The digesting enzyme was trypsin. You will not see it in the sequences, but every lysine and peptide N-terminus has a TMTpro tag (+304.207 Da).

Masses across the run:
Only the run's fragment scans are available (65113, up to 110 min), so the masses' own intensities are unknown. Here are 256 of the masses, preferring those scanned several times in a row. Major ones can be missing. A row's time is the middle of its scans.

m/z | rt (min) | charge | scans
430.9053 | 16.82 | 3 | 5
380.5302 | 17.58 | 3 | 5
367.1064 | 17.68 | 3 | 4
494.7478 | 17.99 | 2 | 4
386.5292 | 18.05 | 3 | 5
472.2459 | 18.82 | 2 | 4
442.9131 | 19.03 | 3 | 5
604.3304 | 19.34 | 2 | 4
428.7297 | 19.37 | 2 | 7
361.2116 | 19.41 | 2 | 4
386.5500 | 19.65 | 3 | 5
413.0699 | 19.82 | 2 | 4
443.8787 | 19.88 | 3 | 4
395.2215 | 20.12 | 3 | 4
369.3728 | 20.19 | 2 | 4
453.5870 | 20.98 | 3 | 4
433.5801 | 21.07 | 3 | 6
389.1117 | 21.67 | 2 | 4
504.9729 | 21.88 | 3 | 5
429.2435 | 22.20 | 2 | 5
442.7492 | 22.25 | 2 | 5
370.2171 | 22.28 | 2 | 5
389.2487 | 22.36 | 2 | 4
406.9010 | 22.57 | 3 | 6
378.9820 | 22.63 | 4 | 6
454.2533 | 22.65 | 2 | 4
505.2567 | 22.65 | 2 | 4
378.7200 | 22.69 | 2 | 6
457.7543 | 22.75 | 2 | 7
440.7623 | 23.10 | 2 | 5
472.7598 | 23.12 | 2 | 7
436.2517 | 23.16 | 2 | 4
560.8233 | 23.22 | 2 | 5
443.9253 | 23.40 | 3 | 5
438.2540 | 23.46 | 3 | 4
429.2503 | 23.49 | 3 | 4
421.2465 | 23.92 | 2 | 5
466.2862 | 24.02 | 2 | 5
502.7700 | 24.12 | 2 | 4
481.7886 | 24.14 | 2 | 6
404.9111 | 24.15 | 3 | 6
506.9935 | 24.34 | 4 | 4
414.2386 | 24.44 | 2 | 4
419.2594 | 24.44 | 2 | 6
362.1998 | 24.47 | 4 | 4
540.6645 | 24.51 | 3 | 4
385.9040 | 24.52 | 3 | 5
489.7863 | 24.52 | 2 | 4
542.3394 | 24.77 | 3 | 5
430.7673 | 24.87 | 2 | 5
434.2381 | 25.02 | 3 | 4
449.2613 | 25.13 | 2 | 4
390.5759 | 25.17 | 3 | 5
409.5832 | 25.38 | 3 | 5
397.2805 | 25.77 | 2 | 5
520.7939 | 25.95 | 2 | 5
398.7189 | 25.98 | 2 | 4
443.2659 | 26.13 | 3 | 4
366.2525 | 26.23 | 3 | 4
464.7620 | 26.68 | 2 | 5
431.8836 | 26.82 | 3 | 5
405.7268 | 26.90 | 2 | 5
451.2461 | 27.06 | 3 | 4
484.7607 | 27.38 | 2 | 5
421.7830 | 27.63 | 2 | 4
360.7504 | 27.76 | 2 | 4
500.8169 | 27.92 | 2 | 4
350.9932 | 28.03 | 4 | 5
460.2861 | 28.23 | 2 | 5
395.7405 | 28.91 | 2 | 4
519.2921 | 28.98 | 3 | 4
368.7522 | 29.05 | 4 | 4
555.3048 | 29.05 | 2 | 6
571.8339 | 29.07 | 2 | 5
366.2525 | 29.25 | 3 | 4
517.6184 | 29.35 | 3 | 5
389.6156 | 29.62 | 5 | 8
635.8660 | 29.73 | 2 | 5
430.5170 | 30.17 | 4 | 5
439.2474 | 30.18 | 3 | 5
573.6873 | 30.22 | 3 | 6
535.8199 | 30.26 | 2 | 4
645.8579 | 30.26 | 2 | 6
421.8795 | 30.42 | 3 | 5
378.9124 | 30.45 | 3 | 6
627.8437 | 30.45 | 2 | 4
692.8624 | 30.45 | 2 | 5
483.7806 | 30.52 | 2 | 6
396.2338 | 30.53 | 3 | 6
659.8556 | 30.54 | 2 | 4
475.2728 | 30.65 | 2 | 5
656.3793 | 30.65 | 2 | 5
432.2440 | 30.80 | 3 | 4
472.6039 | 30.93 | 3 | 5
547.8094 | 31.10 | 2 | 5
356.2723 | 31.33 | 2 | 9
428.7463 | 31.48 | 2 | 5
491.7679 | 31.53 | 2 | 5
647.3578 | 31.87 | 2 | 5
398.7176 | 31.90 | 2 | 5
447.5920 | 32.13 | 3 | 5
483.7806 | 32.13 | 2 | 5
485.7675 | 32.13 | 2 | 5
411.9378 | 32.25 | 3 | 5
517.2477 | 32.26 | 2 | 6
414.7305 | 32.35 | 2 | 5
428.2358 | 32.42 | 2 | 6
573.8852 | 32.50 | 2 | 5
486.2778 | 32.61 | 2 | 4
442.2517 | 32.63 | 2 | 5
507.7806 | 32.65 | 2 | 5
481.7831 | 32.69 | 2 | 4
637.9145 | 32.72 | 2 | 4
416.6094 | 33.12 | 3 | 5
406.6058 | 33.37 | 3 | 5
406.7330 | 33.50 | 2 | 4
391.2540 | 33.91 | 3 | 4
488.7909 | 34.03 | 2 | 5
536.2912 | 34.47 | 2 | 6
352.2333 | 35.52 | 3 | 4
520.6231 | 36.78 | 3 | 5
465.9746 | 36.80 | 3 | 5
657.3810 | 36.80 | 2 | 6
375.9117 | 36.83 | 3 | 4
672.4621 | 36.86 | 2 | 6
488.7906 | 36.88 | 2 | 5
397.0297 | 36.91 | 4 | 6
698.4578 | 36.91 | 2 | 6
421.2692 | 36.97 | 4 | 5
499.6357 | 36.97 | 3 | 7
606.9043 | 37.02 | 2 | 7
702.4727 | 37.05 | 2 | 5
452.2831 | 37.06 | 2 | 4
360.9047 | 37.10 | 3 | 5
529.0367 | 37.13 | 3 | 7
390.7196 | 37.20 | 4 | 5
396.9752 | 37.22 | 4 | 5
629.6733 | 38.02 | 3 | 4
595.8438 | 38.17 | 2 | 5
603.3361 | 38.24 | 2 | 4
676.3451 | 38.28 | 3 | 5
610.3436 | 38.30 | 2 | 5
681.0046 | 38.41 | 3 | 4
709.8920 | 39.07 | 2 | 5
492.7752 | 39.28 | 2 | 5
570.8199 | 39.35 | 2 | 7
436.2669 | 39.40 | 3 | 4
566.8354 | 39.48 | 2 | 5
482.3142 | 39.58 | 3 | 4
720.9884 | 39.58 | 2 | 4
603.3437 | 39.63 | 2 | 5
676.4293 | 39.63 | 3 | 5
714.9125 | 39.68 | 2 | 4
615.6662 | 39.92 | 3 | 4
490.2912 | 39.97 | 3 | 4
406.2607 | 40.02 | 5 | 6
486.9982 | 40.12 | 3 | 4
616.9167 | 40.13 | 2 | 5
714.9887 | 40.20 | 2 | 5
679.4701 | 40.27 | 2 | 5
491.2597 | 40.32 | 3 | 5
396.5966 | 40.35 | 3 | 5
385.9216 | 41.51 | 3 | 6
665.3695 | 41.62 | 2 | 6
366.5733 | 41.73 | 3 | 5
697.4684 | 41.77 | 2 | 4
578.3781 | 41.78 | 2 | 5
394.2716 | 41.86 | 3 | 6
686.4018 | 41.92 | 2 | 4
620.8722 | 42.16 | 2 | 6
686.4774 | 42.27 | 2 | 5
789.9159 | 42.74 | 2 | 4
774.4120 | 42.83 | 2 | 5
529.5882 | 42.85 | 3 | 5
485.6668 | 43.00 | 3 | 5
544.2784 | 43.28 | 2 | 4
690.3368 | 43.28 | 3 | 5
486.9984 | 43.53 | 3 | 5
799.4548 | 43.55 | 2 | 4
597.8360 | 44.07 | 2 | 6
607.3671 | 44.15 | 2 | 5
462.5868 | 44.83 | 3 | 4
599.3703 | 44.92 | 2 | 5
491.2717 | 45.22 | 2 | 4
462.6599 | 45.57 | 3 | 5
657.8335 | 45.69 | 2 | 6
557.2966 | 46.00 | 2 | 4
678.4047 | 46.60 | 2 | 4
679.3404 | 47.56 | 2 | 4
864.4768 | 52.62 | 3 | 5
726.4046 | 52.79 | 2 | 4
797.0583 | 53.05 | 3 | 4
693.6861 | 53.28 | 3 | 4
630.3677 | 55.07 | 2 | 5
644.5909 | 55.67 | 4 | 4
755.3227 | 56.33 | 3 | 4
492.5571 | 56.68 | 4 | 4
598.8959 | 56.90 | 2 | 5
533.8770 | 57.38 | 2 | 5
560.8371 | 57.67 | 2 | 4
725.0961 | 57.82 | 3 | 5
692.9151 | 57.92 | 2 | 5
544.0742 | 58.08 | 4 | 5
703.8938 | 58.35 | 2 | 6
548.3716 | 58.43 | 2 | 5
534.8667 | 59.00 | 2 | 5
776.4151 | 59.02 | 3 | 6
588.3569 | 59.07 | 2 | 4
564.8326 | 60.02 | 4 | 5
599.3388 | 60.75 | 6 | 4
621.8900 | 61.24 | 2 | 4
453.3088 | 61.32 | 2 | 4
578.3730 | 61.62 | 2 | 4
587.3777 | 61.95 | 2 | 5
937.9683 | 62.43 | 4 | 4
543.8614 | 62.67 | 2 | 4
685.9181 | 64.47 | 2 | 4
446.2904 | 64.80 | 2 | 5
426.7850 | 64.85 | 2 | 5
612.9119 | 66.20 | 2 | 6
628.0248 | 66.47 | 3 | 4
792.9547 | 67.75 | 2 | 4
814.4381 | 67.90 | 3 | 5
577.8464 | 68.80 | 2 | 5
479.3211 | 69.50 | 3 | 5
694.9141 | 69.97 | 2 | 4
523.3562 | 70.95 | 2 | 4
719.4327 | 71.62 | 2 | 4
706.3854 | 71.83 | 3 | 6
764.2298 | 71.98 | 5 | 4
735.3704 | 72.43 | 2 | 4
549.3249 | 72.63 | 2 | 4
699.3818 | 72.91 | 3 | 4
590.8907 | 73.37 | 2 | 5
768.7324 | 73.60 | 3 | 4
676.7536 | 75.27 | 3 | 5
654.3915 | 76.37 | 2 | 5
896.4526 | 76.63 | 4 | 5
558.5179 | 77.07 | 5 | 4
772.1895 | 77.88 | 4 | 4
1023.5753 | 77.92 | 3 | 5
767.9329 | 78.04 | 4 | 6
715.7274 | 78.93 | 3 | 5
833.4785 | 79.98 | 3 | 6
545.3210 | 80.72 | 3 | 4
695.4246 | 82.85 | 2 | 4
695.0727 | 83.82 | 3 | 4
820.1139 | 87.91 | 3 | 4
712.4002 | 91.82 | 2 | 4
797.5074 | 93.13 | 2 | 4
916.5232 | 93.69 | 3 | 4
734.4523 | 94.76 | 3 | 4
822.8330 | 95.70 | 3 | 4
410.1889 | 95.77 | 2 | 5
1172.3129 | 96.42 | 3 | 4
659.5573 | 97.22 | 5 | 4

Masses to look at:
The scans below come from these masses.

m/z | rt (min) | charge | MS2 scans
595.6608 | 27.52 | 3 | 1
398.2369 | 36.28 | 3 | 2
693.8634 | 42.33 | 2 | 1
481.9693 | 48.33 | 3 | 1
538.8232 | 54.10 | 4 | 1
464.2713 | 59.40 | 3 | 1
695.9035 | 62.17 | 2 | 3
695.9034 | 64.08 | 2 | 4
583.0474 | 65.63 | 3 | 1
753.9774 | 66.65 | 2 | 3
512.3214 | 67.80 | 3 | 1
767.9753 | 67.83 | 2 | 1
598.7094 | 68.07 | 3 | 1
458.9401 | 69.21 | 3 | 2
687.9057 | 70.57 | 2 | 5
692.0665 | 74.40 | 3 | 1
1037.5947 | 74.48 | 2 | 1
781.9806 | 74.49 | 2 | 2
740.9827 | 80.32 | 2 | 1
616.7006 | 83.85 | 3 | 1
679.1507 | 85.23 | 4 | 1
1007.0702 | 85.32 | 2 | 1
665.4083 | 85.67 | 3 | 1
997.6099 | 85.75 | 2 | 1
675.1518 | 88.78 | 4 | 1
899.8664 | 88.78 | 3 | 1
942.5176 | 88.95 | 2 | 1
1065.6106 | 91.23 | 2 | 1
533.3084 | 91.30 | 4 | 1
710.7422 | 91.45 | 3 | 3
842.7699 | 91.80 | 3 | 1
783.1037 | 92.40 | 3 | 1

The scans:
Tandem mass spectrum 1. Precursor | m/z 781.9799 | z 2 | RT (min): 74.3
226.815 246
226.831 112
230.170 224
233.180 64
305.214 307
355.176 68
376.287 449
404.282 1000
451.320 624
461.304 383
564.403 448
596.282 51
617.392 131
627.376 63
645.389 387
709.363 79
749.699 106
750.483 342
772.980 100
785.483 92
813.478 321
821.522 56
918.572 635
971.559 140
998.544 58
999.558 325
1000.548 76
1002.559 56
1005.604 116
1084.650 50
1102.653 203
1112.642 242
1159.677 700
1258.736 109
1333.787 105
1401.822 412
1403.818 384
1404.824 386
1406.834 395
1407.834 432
Marked peaks: 451.320 y1, 564.403 y2, 750.483 y3, 821.522 y4, 918.572 y5, 1005.604 y6, 1102.653 y7, 1159.677 y8, 404.282 b1, 461.304 b2, 645.389 b4, 813.478 b6, 999.558 b7, 1112.642 b8, 1084.650 y7-H2O, 627.376 b4-H2O, 376.287 a1, 617.392 a4, 785.483 a6, 971.559 a7, 772.980 parent-H2O^2+, 355.176 internal PAW, 305.214 cleaved tag
Best match: VGPSPAWLK
Estimated confidence: 99%

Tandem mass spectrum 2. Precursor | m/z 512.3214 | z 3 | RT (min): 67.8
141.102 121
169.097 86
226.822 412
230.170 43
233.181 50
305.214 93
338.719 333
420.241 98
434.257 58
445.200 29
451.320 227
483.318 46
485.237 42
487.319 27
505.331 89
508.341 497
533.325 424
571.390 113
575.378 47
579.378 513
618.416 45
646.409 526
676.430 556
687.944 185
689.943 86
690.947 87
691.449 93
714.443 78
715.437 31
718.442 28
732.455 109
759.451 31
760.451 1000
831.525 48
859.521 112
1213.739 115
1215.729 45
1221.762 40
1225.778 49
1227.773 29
Marked peaks: 451.320 y1, 508.341 y2, 579.378 y3, 676.430 y4, 338.719 y4^2+, 420.241 b1, 533.325 b2, 646.409 b3, 760.451 b4, 859.521 b5, 505.331 a2, 618.416 a3, 732.455 a4, 831.525 a5, 141.102 internal PA-CO, 169.097 internal PA, 305.214 cleaved tag
Best match: S(fo)LLNVPAGK
Estimated confidence: 90%

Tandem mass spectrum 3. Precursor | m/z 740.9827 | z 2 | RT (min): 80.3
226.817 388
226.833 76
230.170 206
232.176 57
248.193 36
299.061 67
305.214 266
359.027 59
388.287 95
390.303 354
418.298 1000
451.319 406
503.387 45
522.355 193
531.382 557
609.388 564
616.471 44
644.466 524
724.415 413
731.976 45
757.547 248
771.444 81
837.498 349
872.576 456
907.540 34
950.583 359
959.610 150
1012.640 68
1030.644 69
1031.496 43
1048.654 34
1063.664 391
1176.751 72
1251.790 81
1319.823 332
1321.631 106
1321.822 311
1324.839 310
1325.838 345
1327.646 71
Marked peaks: 451.319 y1, 522.355 y2, 609.388 y3, 724.415 y4, 837.498 y5, 950.583 y6, 1063.664 y7, 418.298 b1, 531.382 b2, 644.466 b3, 757.547 b4, 872.576 b5, 959.610 b6, 1030.644 b7, 1012.640 b7-H2O, 390.303 a1, 503.387 a2, 616.471 a3, 731.976 parent-H2O^2+, 305.214 cleaved tag
Best match: IILLDSAK
Estimated confidence: 99%

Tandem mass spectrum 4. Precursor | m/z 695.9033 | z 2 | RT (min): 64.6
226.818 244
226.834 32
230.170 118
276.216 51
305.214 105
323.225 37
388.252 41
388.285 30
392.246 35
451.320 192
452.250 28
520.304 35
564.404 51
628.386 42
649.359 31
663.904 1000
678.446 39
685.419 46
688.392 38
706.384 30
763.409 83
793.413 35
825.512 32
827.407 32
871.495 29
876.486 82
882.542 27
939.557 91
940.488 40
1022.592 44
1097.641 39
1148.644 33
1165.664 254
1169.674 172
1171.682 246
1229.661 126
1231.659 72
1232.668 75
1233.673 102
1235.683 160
Marked peaks: 451.320 y1, 564.404 y2, 678.446 y3, 825.512 y4, 882.542 y5, 939.557 y6, 452.250 b1, 827.407 b5, 940.488 b6, 649.359 b4-CH4SO, 763.409 b5-CH4SO, 876.486 b6-CH4SO, 663.904 parent-CH4SO^2+, 305.214 cleaved tag
Best match: M(ox)GGFNLK
Estimated confidence: 90%

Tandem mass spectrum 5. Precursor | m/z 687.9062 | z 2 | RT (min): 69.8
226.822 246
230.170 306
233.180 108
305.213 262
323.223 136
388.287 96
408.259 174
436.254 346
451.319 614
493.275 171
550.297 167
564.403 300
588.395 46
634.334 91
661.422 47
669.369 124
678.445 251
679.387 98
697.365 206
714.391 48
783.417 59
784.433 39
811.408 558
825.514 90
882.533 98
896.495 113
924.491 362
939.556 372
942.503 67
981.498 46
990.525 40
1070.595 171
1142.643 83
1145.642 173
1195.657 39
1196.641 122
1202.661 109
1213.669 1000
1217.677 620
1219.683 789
Against scan 4, the neutral mass is about 15.99 Da lighter. The peaks in common include scan 4's y1, y2, y3, y4, y5 and y6. Shifted by that mass: that scan's b1 to 436.254, b5 to 811.408, b6 to 924.491.
Marked peaks: 451.319 y1, 564.403 y2, 678.445 y3, 825.514 y4, 882.533 y5, 939.556 y6, 436.254 b1, 493.275 b2, 550.297 b3, 697.365 b4, 811.408 b5, 924.491 b6, 661.422 y3-NH3, 408.259 a1, 669.369 a4, 783.417 a5, 896.495 a6, 679.387 parent-NH3^2+, 305.213 cleaved tag
Best match: MGGFNLK
Estimated confidence: 99%

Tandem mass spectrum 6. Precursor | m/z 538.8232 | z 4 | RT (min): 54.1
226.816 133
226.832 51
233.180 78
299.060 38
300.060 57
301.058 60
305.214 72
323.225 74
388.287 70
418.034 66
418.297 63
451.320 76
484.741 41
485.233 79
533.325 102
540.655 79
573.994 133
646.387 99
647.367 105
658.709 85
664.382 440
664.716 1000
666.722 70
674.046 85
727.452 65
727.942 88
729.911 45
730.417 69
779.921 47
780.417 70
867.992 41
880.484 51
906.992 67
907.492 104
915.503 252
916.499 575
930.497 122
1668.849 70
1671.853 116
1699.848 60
Marked peaks: 451.320 y1, 540.655 y8^3+, 867.992 y9^2+, 418.297 b1, 533.325 b2, 647.367 b3, 305.214 cleaved tag
Best match: LDNMATKYRK
Estimated confidence: 90%

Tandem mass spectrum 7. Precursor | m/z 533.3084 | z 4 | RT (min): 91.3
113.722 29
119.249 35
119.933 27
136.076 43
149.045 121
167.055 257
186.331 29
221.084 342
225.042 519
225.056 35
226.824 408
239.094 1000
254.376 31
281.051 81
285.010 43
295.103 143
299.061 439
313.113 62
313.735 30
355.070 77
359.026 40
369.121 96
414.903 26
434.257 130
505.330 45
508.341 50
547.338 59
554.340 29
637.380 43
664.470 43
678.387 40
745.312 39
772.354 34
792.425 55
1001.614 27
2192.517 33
Marked peaks: 508.341 y2, 637.380 y3, 434.257 b1, 547.338 b2, 678.387 b3, 792.425 b4, 136.076 imm. Y
Best match: EIMNYIGALALEGK
Estimated confidence: 90%

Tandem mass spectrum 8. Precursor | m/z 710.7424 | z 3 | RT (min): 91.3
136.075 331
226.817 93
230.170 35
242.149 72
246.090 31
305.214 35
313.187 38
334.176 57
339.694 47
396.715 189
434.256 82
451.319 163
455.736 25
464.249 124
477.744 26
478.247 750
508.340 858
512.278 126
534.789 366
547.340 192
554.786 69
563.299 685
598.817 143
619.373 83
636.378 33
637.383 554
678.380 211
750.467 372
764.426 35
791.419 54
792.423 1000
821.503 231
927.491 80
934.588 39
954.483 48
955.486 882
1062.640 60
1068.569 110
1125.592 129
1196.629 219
The same neutral mass as scan 7, at another charge and at about the same time. Shared peaks include scan 7's b1, b2, b3, b4, y2 and y3.
Marked peaks: 451.319 y1, 508.340 y2, 637.383 y3, 750.467 y4, 821.503 y5, 934.588 y6, 1062.640 y8, 434.256 b1, 547.340 b2, 678.380 b3, 792.423 b4, 955.486 b5, 1068.569 b6, 1125.592 b7, 1196.629 b8, 619.373 y3-H2O, 764.426 a4, 927.491 a5, 242.149 internal IGA, 246.090 internal MN, 313.187 internal GALA, 334.176 internal YIG, 136.075 imm. Y, 305.214 cleaved tag
Best match: EIMNYIGALALEGK
Estimated confidence: 99%

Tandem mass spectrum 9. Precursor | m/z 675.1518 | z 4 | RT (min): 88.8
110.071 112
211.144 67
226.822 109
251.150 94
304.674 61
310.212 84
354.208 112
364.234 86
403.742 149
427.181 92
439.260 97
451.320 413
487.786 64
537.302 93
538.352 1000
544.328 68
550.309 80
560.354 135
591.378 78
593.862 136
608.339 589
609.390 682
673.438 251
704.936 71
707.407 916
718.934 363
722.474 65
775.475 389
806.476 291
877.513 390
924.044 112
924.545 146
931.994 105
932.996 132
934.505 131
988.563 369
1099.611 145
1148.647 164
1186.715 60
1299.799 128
Marked peaks: 451.320 y1, 538.352 y2, 609.390 y3, 722.474 y4, 1148.647 y8, 537.302 b2, 608.339 b3, 707.407 b4, 806.476 b5, 877.513 b6, 1186.715 b9, 1299.799 b10, 718.934 b11^2+, 775.475 b12^2+, 924.044 b15^2+, 988.563 b16^2+, 591.378 y3-H2O, 211.144 internal PL, 251.150 internal LH, 310.212 internal PLV, 364.234 internal LHL, 427.181 internal PAEE, 560.354 internal PLVLH, 673.438 internal PLVLHL, 110.071 imm. H, 924.545 b15^2+ M+1
Best match: TMAVVAPLVLHLPAEEIASK
Estimated confidence: 99%

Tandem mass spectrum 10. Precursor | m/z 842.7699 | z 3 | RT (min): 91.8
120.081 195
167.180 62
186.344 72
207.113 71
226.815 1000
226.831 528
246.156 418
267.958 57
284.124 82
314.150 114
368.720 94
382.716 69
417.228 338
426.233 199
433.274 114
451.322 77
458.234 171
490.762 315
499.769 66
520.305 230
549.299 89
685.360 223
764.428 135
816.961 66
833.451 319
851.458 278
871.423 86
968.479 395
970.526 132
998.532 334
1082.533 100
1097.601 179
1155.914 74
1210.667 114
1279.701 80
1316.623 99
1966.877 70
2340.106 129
Marked peaks: 246.156 y2, 458.234 y4, 685.360 y6, 871.423 y8, 968.479 y9, 1082.533 y10, 1316.623 y12, 433.274 b1, 520.305 b2, 764.428 b4, 851.458 b5, 998.532 b6, 1097.601 b7, 1210.667 b8, 833.451 b5-H2O, 1279.701 b9-H2O, 970.526 a6, 284.124 internal PAD, 120.081 imm. F
Best match: QSPFSFVLSFNPADVQPN(deam)AR
Estimated confidence: 99%

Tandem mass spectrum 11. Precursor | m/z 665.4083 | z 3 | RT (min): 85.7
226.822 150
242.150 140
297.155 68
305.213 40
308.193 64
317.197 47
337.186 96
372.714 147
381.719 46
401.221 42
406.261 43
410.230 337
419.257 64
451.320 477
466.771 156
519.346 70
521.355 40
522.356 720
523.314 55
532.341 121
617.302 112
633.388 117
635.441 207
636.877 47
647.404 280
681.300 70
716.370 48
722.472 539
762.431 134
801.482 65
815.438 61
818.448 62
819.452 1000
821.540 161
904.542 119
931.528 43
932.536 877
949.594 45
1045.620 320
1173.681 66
Marked peaks: 451.320 y1, 522.356 y2, 635.441 y3, 722.472 y4, 821.540 y5, 949.594 y6, 419.257 b1, 532.341 b2, 633.388 b3, 762.431 b4, 819.452 b5, 932.536 b6, 1045.620 b7, 1173.681 b8, 904.542 a6, 242.150 internal LQ, 305.213 cleaved tag
Best match: NLTEGLLQVSLAK
Estimated confidence: 99%

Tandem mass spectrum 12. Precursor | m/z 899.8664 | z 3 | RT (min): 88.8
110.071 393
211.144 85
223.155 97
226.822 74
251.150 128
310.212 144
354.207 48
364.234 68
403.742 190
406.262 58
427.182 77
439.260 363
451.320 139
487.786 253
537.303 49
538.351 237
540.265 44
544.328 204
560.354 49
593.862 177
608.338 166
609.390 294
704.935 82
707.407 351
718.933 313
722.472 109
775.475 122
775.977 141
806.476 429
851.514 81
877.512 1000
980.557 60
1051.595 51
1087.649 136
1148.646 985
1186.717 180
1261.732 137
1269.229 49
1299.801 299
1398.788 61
The same neutral mass as scan 9, in a different charge state and at about the same time. Shared peaks include that scan's b10, b11^2+, b12^2+, y1, y2, y3, y4 and y8.
Marked peaks: 451.320 y1, 538.351 y2, 609.390 y3, 722.472 y4, 851.514 y5, 980.557 y6, 1051.595 y7, 1148.646 y8, 1261.732 y9, 1398.788 y10, 406.262 b1, 537.303 b2, 608.338 b3, 707.407 b4, 806.476 b5, 877.512 b6, 1087.649 b8, 1186.717 b9, 1299.801 b10, 718.933 b11^2+, 775.475 b12^2+, 211.144 internal PL, 223.155 internal LH-CO, 251.150 internal LH, 310.212 internal PLV, 364.234 internal LHL, 427.182 internal PAEE, 540.265 internal PAEEI, 560.354 internal PLVLH, 110.071 imm. H, 775.977 b12^2+ M+1
Best match: TMAVVAPLVLHLPAEEIASK
Estimated confidence: 99%

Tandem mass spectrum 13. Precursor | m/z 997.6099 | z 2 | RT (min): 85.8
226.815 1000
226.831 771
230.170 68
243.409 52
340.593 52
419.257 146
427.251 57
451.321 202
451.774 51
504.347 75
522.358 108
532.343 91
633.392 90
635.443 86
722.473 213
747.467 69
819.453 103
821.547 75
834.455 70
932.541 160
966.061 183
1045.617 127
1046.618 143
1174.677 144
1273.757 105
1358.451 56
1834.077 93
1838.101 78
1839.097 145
The same neutral mass as scan 11, at another charge and at about the same time. Recurring here: scan 11's b5, b6, b7, y1, y2, y3, y4 and y5.
Marked peaks: 451.321 y1, 522.358 y2, 635.443 y3, 722.473 y4, 821.547 y5, 419.257 b1, 532.343 b2, 633.392 b3, 819.453 b5, 932.541 b6, 1045.617 b7, 504.347 a2, 1046.618 b7 M+1
Best match: NLTEGLLQVSLAK
Estimated confidence: 99%

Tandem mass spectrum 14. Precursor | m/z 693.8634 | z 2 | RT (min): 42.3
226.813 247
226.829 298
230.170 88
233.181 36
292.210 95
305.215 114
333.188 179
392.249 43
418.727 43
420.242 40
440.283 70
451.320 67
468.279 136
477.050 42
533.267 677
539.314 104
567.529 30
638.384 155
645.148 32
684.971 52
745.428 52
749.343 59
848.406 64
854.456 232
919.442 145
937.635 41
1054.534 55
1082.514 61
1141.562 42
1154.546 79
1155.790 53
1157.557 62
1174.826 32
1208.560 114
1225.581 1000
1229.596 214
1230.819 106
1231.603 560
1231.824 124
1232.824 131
Marked peaks: 333.188 y3, 533.267 y5, 749.343 y7, 848.406 y8, 919.442 y9, 468.279 b1, 539.314 b2, 638.384 b3, 854.456 b5, 1054.534 b7, 1141.562 b8, 440.283 a1, 305.215 cleaved tag
Best match: YAVTDAESAR
Estimated confidence: 99%

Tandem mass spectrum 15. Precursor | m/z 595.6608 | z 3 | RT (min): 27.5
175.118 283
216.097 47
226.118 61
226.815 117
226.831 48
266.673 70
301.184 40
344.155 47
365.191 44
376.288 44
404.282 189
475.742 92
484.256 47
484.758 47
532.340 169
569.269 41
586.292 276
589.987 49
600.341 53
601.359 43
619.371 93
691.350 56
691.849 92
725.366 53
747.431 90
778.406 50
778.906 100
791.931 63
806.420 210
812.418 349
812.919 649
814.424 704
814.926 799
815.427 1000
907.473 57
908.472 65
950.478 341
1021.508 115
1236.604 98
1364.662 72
Marked peaks: 175.118 y1, 586.292 y5, 484.256 y8^2+, 691.350 y12^2+, 404.282 b1, 532.340 b2, 619.371 b3, 747.431 b4, 600.341 b8^2+, 344.155 y3-NH3, 569.269 y5-NH3, 725.366 y6-NH3, 950.478 y8-NH3, 475.742 y8-NH3^2+, 1021.508 y9-NH3, 1236.604 y11-NH3, 1364.662 y12-NH3, 601.359 b3-H2O, 376.288 a1, 589.987 parent-NH3^3+, 484.758 y8^2+ M+1, 691.849 y12^2+ M+1
Best match: VQSQAPQRPQGER
Estimated confidence: 99%

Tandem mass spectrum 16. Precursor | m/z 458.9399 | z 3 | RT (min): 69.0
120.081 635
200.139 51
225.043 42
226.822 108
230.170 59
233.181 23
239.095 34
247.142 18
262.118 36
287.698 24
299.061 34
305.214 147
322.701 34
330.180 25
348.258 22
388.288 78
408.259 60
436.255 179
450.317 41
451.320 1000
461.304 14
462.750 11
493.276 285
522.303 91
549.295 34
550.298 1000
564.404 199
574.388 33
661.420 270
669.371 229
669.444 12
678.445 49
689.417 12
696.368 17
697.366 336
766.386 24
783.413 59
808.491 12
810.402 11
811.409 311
The same neutral mass as scan 5, in a different charge state. Recurring here: that scan's b1, b2, b3, b4, b5, y1, y2 and y3.
Marked peaks: 451.320 y1, 564.404 y2, 678.445 y3, 436.255 b1, 493.276 b2, 550.298 b3, 697.366 b4, 811.409 b5, 661.420 y3-NH3, 808.491 y4-NH3, 408.259 a1, 522.303 a3, 669.371 a4, 783.413 a5, 262.118 internal FN, 120.081 imm. F, 305.214 cleaved tag
Best match: MGGFNLK
Estimated confidence: 99%

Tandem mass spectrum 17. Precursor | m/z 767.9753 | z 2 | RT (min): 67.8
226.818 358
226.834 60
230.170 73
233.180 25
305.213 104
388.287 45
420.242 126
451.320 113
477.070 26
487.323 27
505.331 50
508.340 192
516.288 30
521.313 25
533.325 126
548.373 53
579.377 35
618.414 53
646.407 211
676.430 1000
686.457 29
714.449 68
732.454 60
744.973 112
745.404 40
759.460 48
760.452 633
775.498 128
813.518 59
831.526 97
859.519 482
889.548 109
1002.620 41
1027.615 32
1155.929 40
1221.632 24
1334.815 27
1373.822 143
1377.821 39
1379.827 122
Same neutral mass as scan 2, at another charge and at about the same time. The peaks in common include that scan's b2, b3, b4, b5, y1, y2, y3 and y4.
Marked peaks: 451.320 y1, 508.340 y2, 579.377 y3, 676.430 y4, 775.498 y5, 889.548 y6, 1002.620 y7, 420.242 b1, 533.325 b2, 646.407 b3, 760.452 b4, 859.519 b5, 1027.615 b7, 505.331 a2, 618.414 a3, 732.454 a4, 831.526 a5, 759.460 parent-NH3^2+, 305.213 cleaved tag
Best match: S(fo)LLNVPAGK
Estimated confidence: 90%

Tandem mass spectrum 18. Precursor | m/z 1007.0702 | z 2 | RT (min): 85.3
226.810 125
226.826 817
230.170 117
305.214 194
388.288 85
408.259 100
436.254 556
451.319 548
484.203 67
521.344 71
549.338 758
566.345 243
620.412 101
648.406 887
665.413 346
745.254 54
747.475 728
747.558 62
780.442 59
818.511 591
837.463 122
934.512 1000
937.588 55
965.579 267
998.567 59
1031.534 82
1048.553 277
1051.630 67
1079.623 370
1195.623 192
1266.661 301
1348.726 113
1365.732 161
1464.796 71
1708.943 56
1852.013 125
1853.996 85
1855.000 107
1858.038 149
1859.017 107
Marked peaks: 451.319 y1, 566.345 y2, 665.413 y3, 780.442 y4, 837.463 y5, 934.512 y6, 1048.553 y7, 1195.623 y8, 1266.661 y9, 1365.732 y10, 1464.796 y11, 436.254 b1, 549.338 b2, 648.406 b3, 747.475 b4, 818.511 b5, 965.579 b6, 1079.623 b7, 1348.726 b10, 1031.534 y7-NH3, 408.259 a1, 521.344 a2, 620.412 a3, 937.588 a6, 1051.630 a7, 484.203 internal PGDVD, 305.214 cleaved tag
Best match: MLVVAFNPGDVDK
Estimated confidence: 99%

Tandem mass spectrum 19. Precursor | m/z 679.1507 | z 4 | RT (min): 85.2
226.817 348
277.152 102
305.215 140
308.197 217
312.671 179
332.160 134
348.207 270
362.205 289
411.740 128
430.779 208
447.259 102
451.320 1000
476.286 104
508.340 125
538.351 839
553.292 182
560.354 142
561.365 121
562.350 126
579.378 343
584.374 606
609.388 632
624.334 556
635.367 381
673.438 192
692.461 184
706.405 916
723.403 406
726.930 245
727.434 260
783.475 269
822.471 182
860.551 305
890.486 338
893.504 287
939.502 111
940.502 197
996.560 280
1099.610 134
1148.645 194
Compared with scan 9, this peptide measures about 16.00 Da heavier. Recurring here: scan 9's y1, y2, y3 and y8. Moved by the same mass: that scan's b2 to 553.292, b3 to 624.334, b4 to 723.403, b5 to 822.471, b6 to 893.504.
Marked peaks: 451.320 y1, 538.351 y2, 609.388 y3, 1148.645 y8, 553.292 b2, 624.334 b3, 723.403 b4, 822.471 b5, 893.504 b6, 726.930 b11^2+, 783.475 b12^2+, 996.560 b16^2+, 560.354 internal PLVLH, 673.438 internal PLVLHL, 305.215 cleaved tag, 727.434 b11^2+ M+1
Best match: TM(ox)AVVAPLVLHLPAEEIASK
Estimated confidence: 99%

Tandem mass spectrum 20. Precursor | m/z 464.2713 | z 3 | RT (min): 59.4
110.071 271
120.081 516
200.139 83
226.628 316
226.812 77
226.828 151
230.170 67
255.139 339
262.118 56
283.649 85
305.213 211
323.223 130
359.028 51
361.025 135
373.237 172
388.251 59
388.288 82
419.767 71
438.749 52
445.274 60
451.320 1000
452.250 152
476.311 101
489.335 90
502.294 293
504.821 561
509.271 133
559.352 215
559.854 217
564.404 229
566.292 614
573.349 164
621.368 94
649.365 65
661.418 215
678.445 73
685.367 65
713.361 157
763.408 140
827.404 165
The same neutral mass as scan 4, at another charge, but 5 min earlier. The peaks in common include that scan's b1, b5, y1, y2 and y3.
Marked peaks: 451.320 y1, 564.404 y2, 678.445 y3, 452.250 b1, 509.271 b2, 566.292 b3, 713.361 b4, 827.404 b5, 661.418 y3-NH3, 445.274 b2-CH4SO, 502.294 b3-CH4SO, 649.365 b4-CH4SO, 763.408 b5-CH4SO, 685.367 a4, 262.118 internal FN, 120.081 imm. F, 305.213 cleaved tag
Best match: M(ox)GGFNLK
Estimated confidence: 99%

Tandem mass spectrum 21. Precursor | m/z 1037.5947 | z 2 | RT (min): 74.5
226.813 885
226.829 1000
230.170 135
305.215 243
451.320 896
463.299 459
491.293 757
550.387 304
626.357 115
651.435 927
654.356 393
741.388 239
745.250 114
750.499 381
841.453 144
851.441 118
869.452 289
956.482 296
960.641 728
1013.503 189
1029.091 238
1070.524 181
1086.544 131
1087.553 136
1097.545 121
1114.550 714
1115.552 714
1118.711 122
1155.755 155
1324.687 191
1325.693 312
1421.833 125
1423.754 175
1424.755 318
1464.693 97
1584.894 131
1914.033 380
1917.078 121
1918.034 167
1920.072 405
Marked peaks: 451.320 y1, 550.387 y2, 651.435 y3, 750.499 y4, 960.641 y6, 1118.711 y8, 491.293 b1, 654.356 b2, 741.388 b3, 869.452 b4, 956.482 b5, 1013.503 b6, 1114.550 b7, 1324.687 b9, 1423.754 b10, 851.441 b4-H2O, 463.299 a1, 626.357 a2, 841.453 a4, 1029.091 parent-NH3^2+, 305.215 cleaved tag, 1115.552 b7 M+1
Best match: WYSQSGTPIVTVK
Estimated confidence: 99%

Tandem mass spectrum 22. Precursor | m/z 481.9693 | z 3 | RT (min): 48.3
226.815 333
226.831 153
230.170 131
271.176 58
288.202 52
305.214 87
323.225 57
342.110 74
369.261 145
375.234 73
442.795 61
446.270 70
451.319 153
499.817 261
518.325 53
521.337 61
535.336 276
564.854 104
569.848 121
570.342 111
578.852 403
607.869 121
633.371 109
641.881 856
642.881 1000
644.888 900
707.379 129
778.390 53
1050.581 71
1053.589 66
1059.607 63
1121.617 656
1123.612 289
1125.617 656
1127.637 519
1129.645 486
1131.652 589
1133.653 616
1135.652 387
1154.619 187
Marked peaks: 288.202 y2, 375.234 y3, 446.270 y4, 707.379 y6, 369.261 b1^2+, 442.795 b2^2+, 499.817 b3^2+, 535.336 b4^2+, 578.852 b5^2+, 271.176 y2-NH3, 569.848 b5-H2O^2+, 570.342 b5-NH3^2+, 305.214 cleaved tag
Best match: KFNASIR
Estimated confidence: 99%

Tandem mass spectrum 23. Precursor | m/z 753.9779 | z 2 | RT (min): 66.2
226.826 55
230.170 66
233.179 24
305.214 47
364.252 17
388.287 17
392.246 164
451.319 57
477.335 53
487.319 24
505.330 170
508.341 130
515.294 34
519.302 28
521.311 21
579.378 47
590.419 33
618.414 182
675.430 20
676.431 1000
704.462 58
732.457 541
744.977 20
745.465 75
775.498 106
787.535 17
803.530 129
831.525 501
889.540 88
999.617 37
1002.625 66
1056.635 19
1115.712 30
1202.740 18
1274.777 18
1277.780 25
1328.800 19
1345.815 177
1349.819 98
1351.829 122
Compared with scan 17, this peptide measures about 27.99 Da lighter. The peaks in common include that scan's y1, y2, y3, y4, y5, y6 and y7. Shifted by that mass: scan 17's b1 to 392.246, b2 to 505.330, b3 to 618.414, b4 to 732.457, b5 to 831.525.
Marked peaks: 451.319 y1, 508.341 y2, 579.378 y3, 676.431 y4, 775.498 y5, 889.540 y6, 1002.625 y7, 1115.712 y8, 392.246 b1, 505.330 b2, 618.414 b3, 732.457 b4, 831.525 b5, 999.617 b7, 1056.635 b8, 487.319 b2-H2O, 364.252 a1, 477.335 a2, 590.419 a3, 704.462 a4, 803.530 a5, 744.977 parent-H2O^2+, 745.465 parent-NH3^2+, 305.214 cleaved tag
Best match: SLLNVPAGK
Estimated confidence: 99%

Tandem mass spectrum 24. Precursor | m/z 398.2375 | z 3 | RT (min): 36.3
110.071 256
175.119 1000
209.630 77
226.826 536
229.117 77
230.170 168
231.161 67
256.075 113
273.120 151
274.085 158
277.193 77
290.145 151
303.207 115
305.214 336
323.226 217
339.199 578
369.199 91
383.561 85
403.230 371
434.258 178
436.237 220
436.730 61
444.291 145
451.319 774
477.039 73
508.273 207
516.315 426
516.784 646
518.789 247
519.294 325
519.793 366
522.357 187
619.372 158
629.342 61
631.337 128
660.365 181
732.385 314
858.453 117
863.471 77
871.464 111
Marked peaks: 175.119 y1, 290.145 y2, 403.230 y3, 516.315 y4, 631.337 y5, 732.385 y6, 231.161 b1^2+, 339.199 b3^2+, 273.120 y2-NH3, 660.365 b3-NH3, 305.214 cleaved tag
Best match: RTDIIDR
Estimated confidence: 98%

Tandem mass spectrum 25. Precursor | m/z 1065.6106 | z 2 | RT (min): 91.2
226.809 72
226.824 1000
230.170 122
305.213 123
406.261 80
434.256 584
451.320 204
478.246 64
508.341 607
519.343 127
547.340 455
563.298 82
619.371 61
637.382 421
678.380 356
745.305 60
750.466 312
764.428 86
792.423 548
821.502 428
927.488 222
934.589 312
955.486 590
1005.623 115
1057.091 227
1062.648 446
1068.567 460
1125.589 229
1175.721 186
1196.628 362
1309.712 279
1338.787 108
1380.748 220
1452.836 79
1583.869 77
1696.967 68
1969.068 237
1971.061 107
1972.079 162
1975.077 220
The same neutral mass as scan 8, at another charge and at about the same time. Recurring here: that scan's b8, y1, y2, y3, y4, y5, y6 and y8.
Marked peaks: 451.320 y1, 508.341 y2, 637.382 y3, 750.466 y4, 821.502 y5, 934.589 y6, 1005.623 y7, 1062.648 y8, 1175.721 y9, 1338.787 y10, 1452.836 y11, 1583.869 y12, 1696.967 y13, 434.256 b1, 547.340 b2, 678.380 b3, 792.423 b4, 955.486 b5, 1068.567 b6, 1125.589 b7, 1196.628 b8, 1309.712 b9, 1380.748 b10, 619.371 y3-H2O, 406.261 a1, 519.343 a2, 764.428 a4, 927.488 a5, 1057.091 parent-NH3^2+, 305.213 cleaved tag
Best match: EIMNYIGALALEGK
Estimated confidence: 99%

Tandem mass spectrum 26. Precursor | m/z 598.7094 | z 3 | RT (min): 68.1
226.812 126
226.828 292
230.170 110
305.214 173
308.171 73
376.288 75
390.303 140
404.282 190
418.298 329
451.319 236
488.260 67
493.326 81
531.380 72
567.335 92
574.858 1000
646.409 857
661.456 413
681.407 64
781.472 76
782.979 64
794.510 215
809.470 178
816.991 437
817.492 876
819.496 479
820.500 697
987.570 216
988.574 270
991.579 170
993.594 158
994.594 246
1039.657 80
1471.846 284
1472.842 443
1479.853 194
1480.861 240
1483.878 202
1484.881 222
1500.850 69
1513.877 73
Marked peaks: 451.319 y1, 661.456 y3, 493.326 y6^2+, 574.858 y7^2+, 418.298 b1, 531.380 b2, 646.409 b3, 809.470 b4, 567.335 b7^2+, 390.303 a1, 781.472 a4, 488.260 internal YPAR, 305.214 cleaved tag
Best match: ILDYPARPLK
Estimated confidence: 99%

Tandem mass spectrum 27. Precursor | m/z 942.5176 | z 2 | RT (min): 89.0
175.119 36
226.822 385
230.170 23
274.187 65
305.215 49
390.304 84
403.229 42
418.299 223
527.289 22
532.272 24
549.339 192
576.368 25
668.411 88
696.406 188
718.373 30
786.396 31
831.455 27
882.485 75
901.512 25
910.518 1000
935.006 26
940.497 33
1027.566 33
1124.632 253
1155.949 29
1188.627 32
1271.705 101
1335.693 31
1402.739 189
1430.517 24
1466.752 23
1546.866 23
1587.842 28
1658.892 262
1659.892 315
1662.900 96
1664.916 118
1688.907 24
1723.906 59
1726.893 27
Marked peaks: 175.119 y1, 274.187 y2, 403.229 y3, 532.272 y4, 718.373 y6, 831.455 y7, 1188.627 y10, 1335.693 y11, 418.299 b1, 549.339 b2, 696.406 b3, 940.497 b5, 1124.632 y10-CH4SO, 1271.705 y11-CH4SO, 1402.739 y12-CH4SO, 390.304 a1, 668.411 a3, 910.518 parent-CH4SO^2+, 305.215 cleaved tag
Best match: IMFPM(ox)IISVEEVR
Estimated confidence: 99%

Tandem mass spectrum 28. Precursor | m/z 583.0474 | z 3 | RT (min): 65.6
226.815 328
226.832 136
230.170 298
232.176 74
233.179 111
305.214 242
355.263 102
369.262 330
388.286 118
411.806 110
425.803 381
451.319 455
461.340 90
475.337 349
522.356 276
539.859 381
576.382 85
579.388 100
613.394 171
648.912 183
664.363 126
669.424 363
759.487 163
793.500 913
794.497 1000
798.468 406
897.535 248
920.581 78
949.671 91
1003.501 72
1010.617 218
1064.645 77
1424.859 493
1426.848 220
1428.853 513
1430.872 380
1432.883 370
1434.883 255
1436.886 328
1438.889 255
Marked peaks: 451.319 y1, 522.356 y2, 669.424 y3, 798.468 y4, 897.535 y5, 1010.617 y6, 369.262 b1^2+, 425.803 b2^2+, 949.671 b3, 475.337 b3^2+, 539.859 b4^2+, 613.394 b5^2+, 648.912 b6^2+, 305.214 cleaved tag
Best match: KLVEFAK
Estimated confidence: 99%

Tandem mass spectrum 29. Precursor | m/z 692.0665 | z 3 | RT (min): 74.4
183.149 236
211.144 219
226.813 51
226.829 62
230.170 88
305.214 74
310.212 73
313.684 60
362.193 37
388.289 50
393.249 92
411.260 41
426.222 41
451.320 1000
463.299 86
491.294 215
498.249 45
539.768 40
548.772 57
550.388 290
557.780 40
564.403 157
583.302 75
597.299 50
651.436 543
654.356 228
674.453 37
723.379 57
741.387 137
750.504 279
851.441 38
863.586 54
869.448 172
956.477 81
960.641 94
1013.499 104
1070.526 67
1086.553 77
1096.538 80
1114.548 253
Same neutral mass as scan 21, in a different charge state and at about the same time. Recurring here: that scan's b5, b6, b7, y1, y2, y3, y4 and y6.
Marked peaks: 451.320 y1, 550.388 y2, 651.436 y3, 750.504 y4, 863.586 y5, 960.641 y6, 491.294 b1, 654.356 b2, 741.387 b3, 869.448 b4, 956.477 b5, 1013.499 b6, 1114.548 b7, 723.379 b3-H2O, 851.441 b4-H2O, 1096.538 b7-H2O, 463.299 a1, 1086.553 a7, 183.149 internal PI-CO, 211.144 internal PI, 310.212 internal PIV, 411.260 internal TPIV, 305.214 cleaved tag
Best match: WYSQSGTPIVTVK
Estimated confidence: 99%

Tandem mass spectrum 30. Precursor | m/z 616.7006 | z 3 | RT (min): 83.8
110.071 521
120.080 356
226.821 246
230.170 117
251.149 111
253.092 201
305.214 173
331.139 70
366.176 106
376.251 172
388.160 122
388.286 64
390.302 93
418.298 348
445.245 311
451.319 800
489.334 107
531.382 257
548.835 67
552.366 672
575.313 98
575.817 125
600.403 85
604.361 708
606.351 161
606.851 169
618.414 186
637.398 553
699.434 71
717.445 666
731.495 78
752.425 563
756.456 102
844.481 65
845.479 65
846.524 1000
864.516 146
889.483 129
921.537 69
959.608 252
Marked peaks: 451.319 y1, 637.398 y2, 752.425 y3, 889.483 y4, 445.245 y4^2+, 418.298 b1, 531.382 b2, 618.414 b3, 731.495 b4, 846.524 b5, 959.608 b6, 548.835 b7^2+, 606.351 b8^2+, 600.403 b3-H2O, 390.302 a1, 251.149 internal IH, 253.092 internal HD, 366.176 internal DIH, 110.071 imm. H, 305.214 cleaved tag, 606.851 b8^2+ M+1
Best match: IISLDIHDWK
Estimated confidence: 99%
Looks chimeric with: AIDLFGGNGFTK (3+), giving 489.334 b2, 552.366 y2, 604.361 b3, 699.434 y3, 717.445 b4, 756.456 y4, 864.516 b5, 921.537 b6

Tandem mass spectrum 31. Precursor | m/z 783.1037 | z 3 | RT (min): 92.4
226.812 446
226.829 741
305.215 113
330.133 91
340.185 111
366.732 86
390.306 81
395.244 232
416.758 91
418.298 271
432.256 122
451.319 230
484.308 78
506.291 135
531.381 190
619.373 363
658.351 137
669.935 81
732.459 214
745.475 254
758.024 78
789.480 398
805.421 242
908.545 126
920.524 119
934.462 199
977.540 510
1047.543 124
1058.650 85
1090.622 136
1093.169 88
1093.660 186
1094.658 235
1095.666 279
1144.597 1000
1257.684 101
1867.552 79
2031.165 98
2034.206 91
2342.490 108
Marked peaks: 432.256 y4, 658.351 y6, 805.421 y7, 934.462 y8, 1047.543 y9, 1144.597 y10, 1257.684 y11, 506.291 b2, 619.373 b3, 732.459 b4, 789.480 b5, 920.524 b6, 977.540 b7, 1090.622 b8, 340.185 internal PLE, 305.215 cleaved tag
Best match: SNLIGMGILPLEFPQ(deam)GVTR
Estimated confidence: 98%

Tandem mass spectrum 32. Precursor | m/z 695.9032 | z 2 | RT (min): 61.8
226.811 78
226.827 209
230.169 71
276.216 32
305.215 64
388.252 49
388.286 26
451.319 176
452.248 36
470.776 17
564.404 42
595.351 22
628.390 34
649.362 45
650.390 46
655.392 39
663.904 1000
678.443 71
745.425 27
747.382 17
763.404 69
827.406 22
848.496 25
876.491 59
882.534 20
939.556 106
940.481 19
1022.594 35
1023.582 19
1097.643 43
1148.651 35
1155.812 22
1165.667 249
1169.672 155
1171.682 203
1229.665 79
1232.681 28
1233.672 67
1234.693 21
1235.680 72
Same precursor as scan 4, but 3 min earlier. Recurring here: that scan's b1, b5, b6, y1, y2, y3, y5 and y6.
Marked peaks: 451.319 y1, 564.404 y2, 678.443 y3, 882.534 y5, 939.556 y6, 452.248 b1, 827.406 b5, 940.481 b6, 649.362 b4-CH4SO, 763.404 b5-CH4SO, 876.491 b6-CH4SO, 663.904 parent-CH4SO^2+, 305.215 cleaved tag
Best match: M(ox)GGFNLK
Estimated confidence: 90%

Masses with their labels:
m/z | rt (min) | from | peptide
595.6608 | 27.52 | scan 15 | VQSQAPQRPQGER
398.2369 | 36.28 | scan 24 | RTDIIDR
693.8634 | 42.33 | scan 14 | YAVTDAESAR
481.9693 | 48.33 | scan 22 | KFNASIR
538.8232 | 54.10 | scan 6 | LDNMATKYRK
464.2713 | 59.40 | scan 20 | M(ox)GGFNLK
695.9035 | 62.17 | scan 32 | M(ox)GGFNLK
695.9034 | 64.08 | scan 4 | M(ox)GGFNLK
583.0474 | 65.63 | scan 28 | KLVEFAK
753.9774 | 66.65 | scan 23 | SLLNVPAGK
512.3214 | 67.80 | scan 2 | S(fo)LLNVPAGK
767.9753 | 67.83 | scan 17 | S(fo)LLNVPAGK
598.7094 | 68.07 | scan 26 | ILDYPARPLK
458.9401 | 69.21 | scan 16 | MGGFNLK
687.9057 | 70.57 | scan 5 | MGGFNLK
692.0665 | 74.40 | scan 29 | WYSQSGTPIVTVK
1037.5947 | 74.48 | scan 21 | WYSQSGTPIVTVK
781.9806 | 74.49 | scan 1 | VGPSPAWLK
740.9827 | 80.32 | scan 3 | IILLDSAK
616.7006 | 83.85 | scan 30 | IISLDIHDWK
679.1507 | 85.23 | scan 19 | TM(ox)AVVAPLVLHLPAEEIASK
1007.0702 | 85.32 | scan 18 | MLVVAFNPGDVDK
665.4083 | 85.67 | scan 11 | NLTEGLLQVSLAK
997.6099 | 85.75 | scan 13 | NLTEGLLQVSLAK
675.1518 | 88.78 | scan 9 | TMAVVAPLVLHLPAEEIASK
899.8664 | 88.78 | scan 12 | TMAVVAPLVLHLPAEEIASK
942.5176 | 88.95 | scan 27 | IMFPM(ox)IISVEEVR
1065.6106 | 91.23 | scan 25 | EIMNYIGALALEGK
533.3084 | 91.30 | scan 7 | EIMNYIGALALEGK
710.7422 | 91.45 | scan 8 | EIMNYIGALALEGK
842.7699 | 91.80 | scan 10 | QSPFSFVLSFNPADVQPN(deam)AR
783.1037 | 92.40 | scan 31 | SNLIGMGILPLEFPQ(deam)GVTR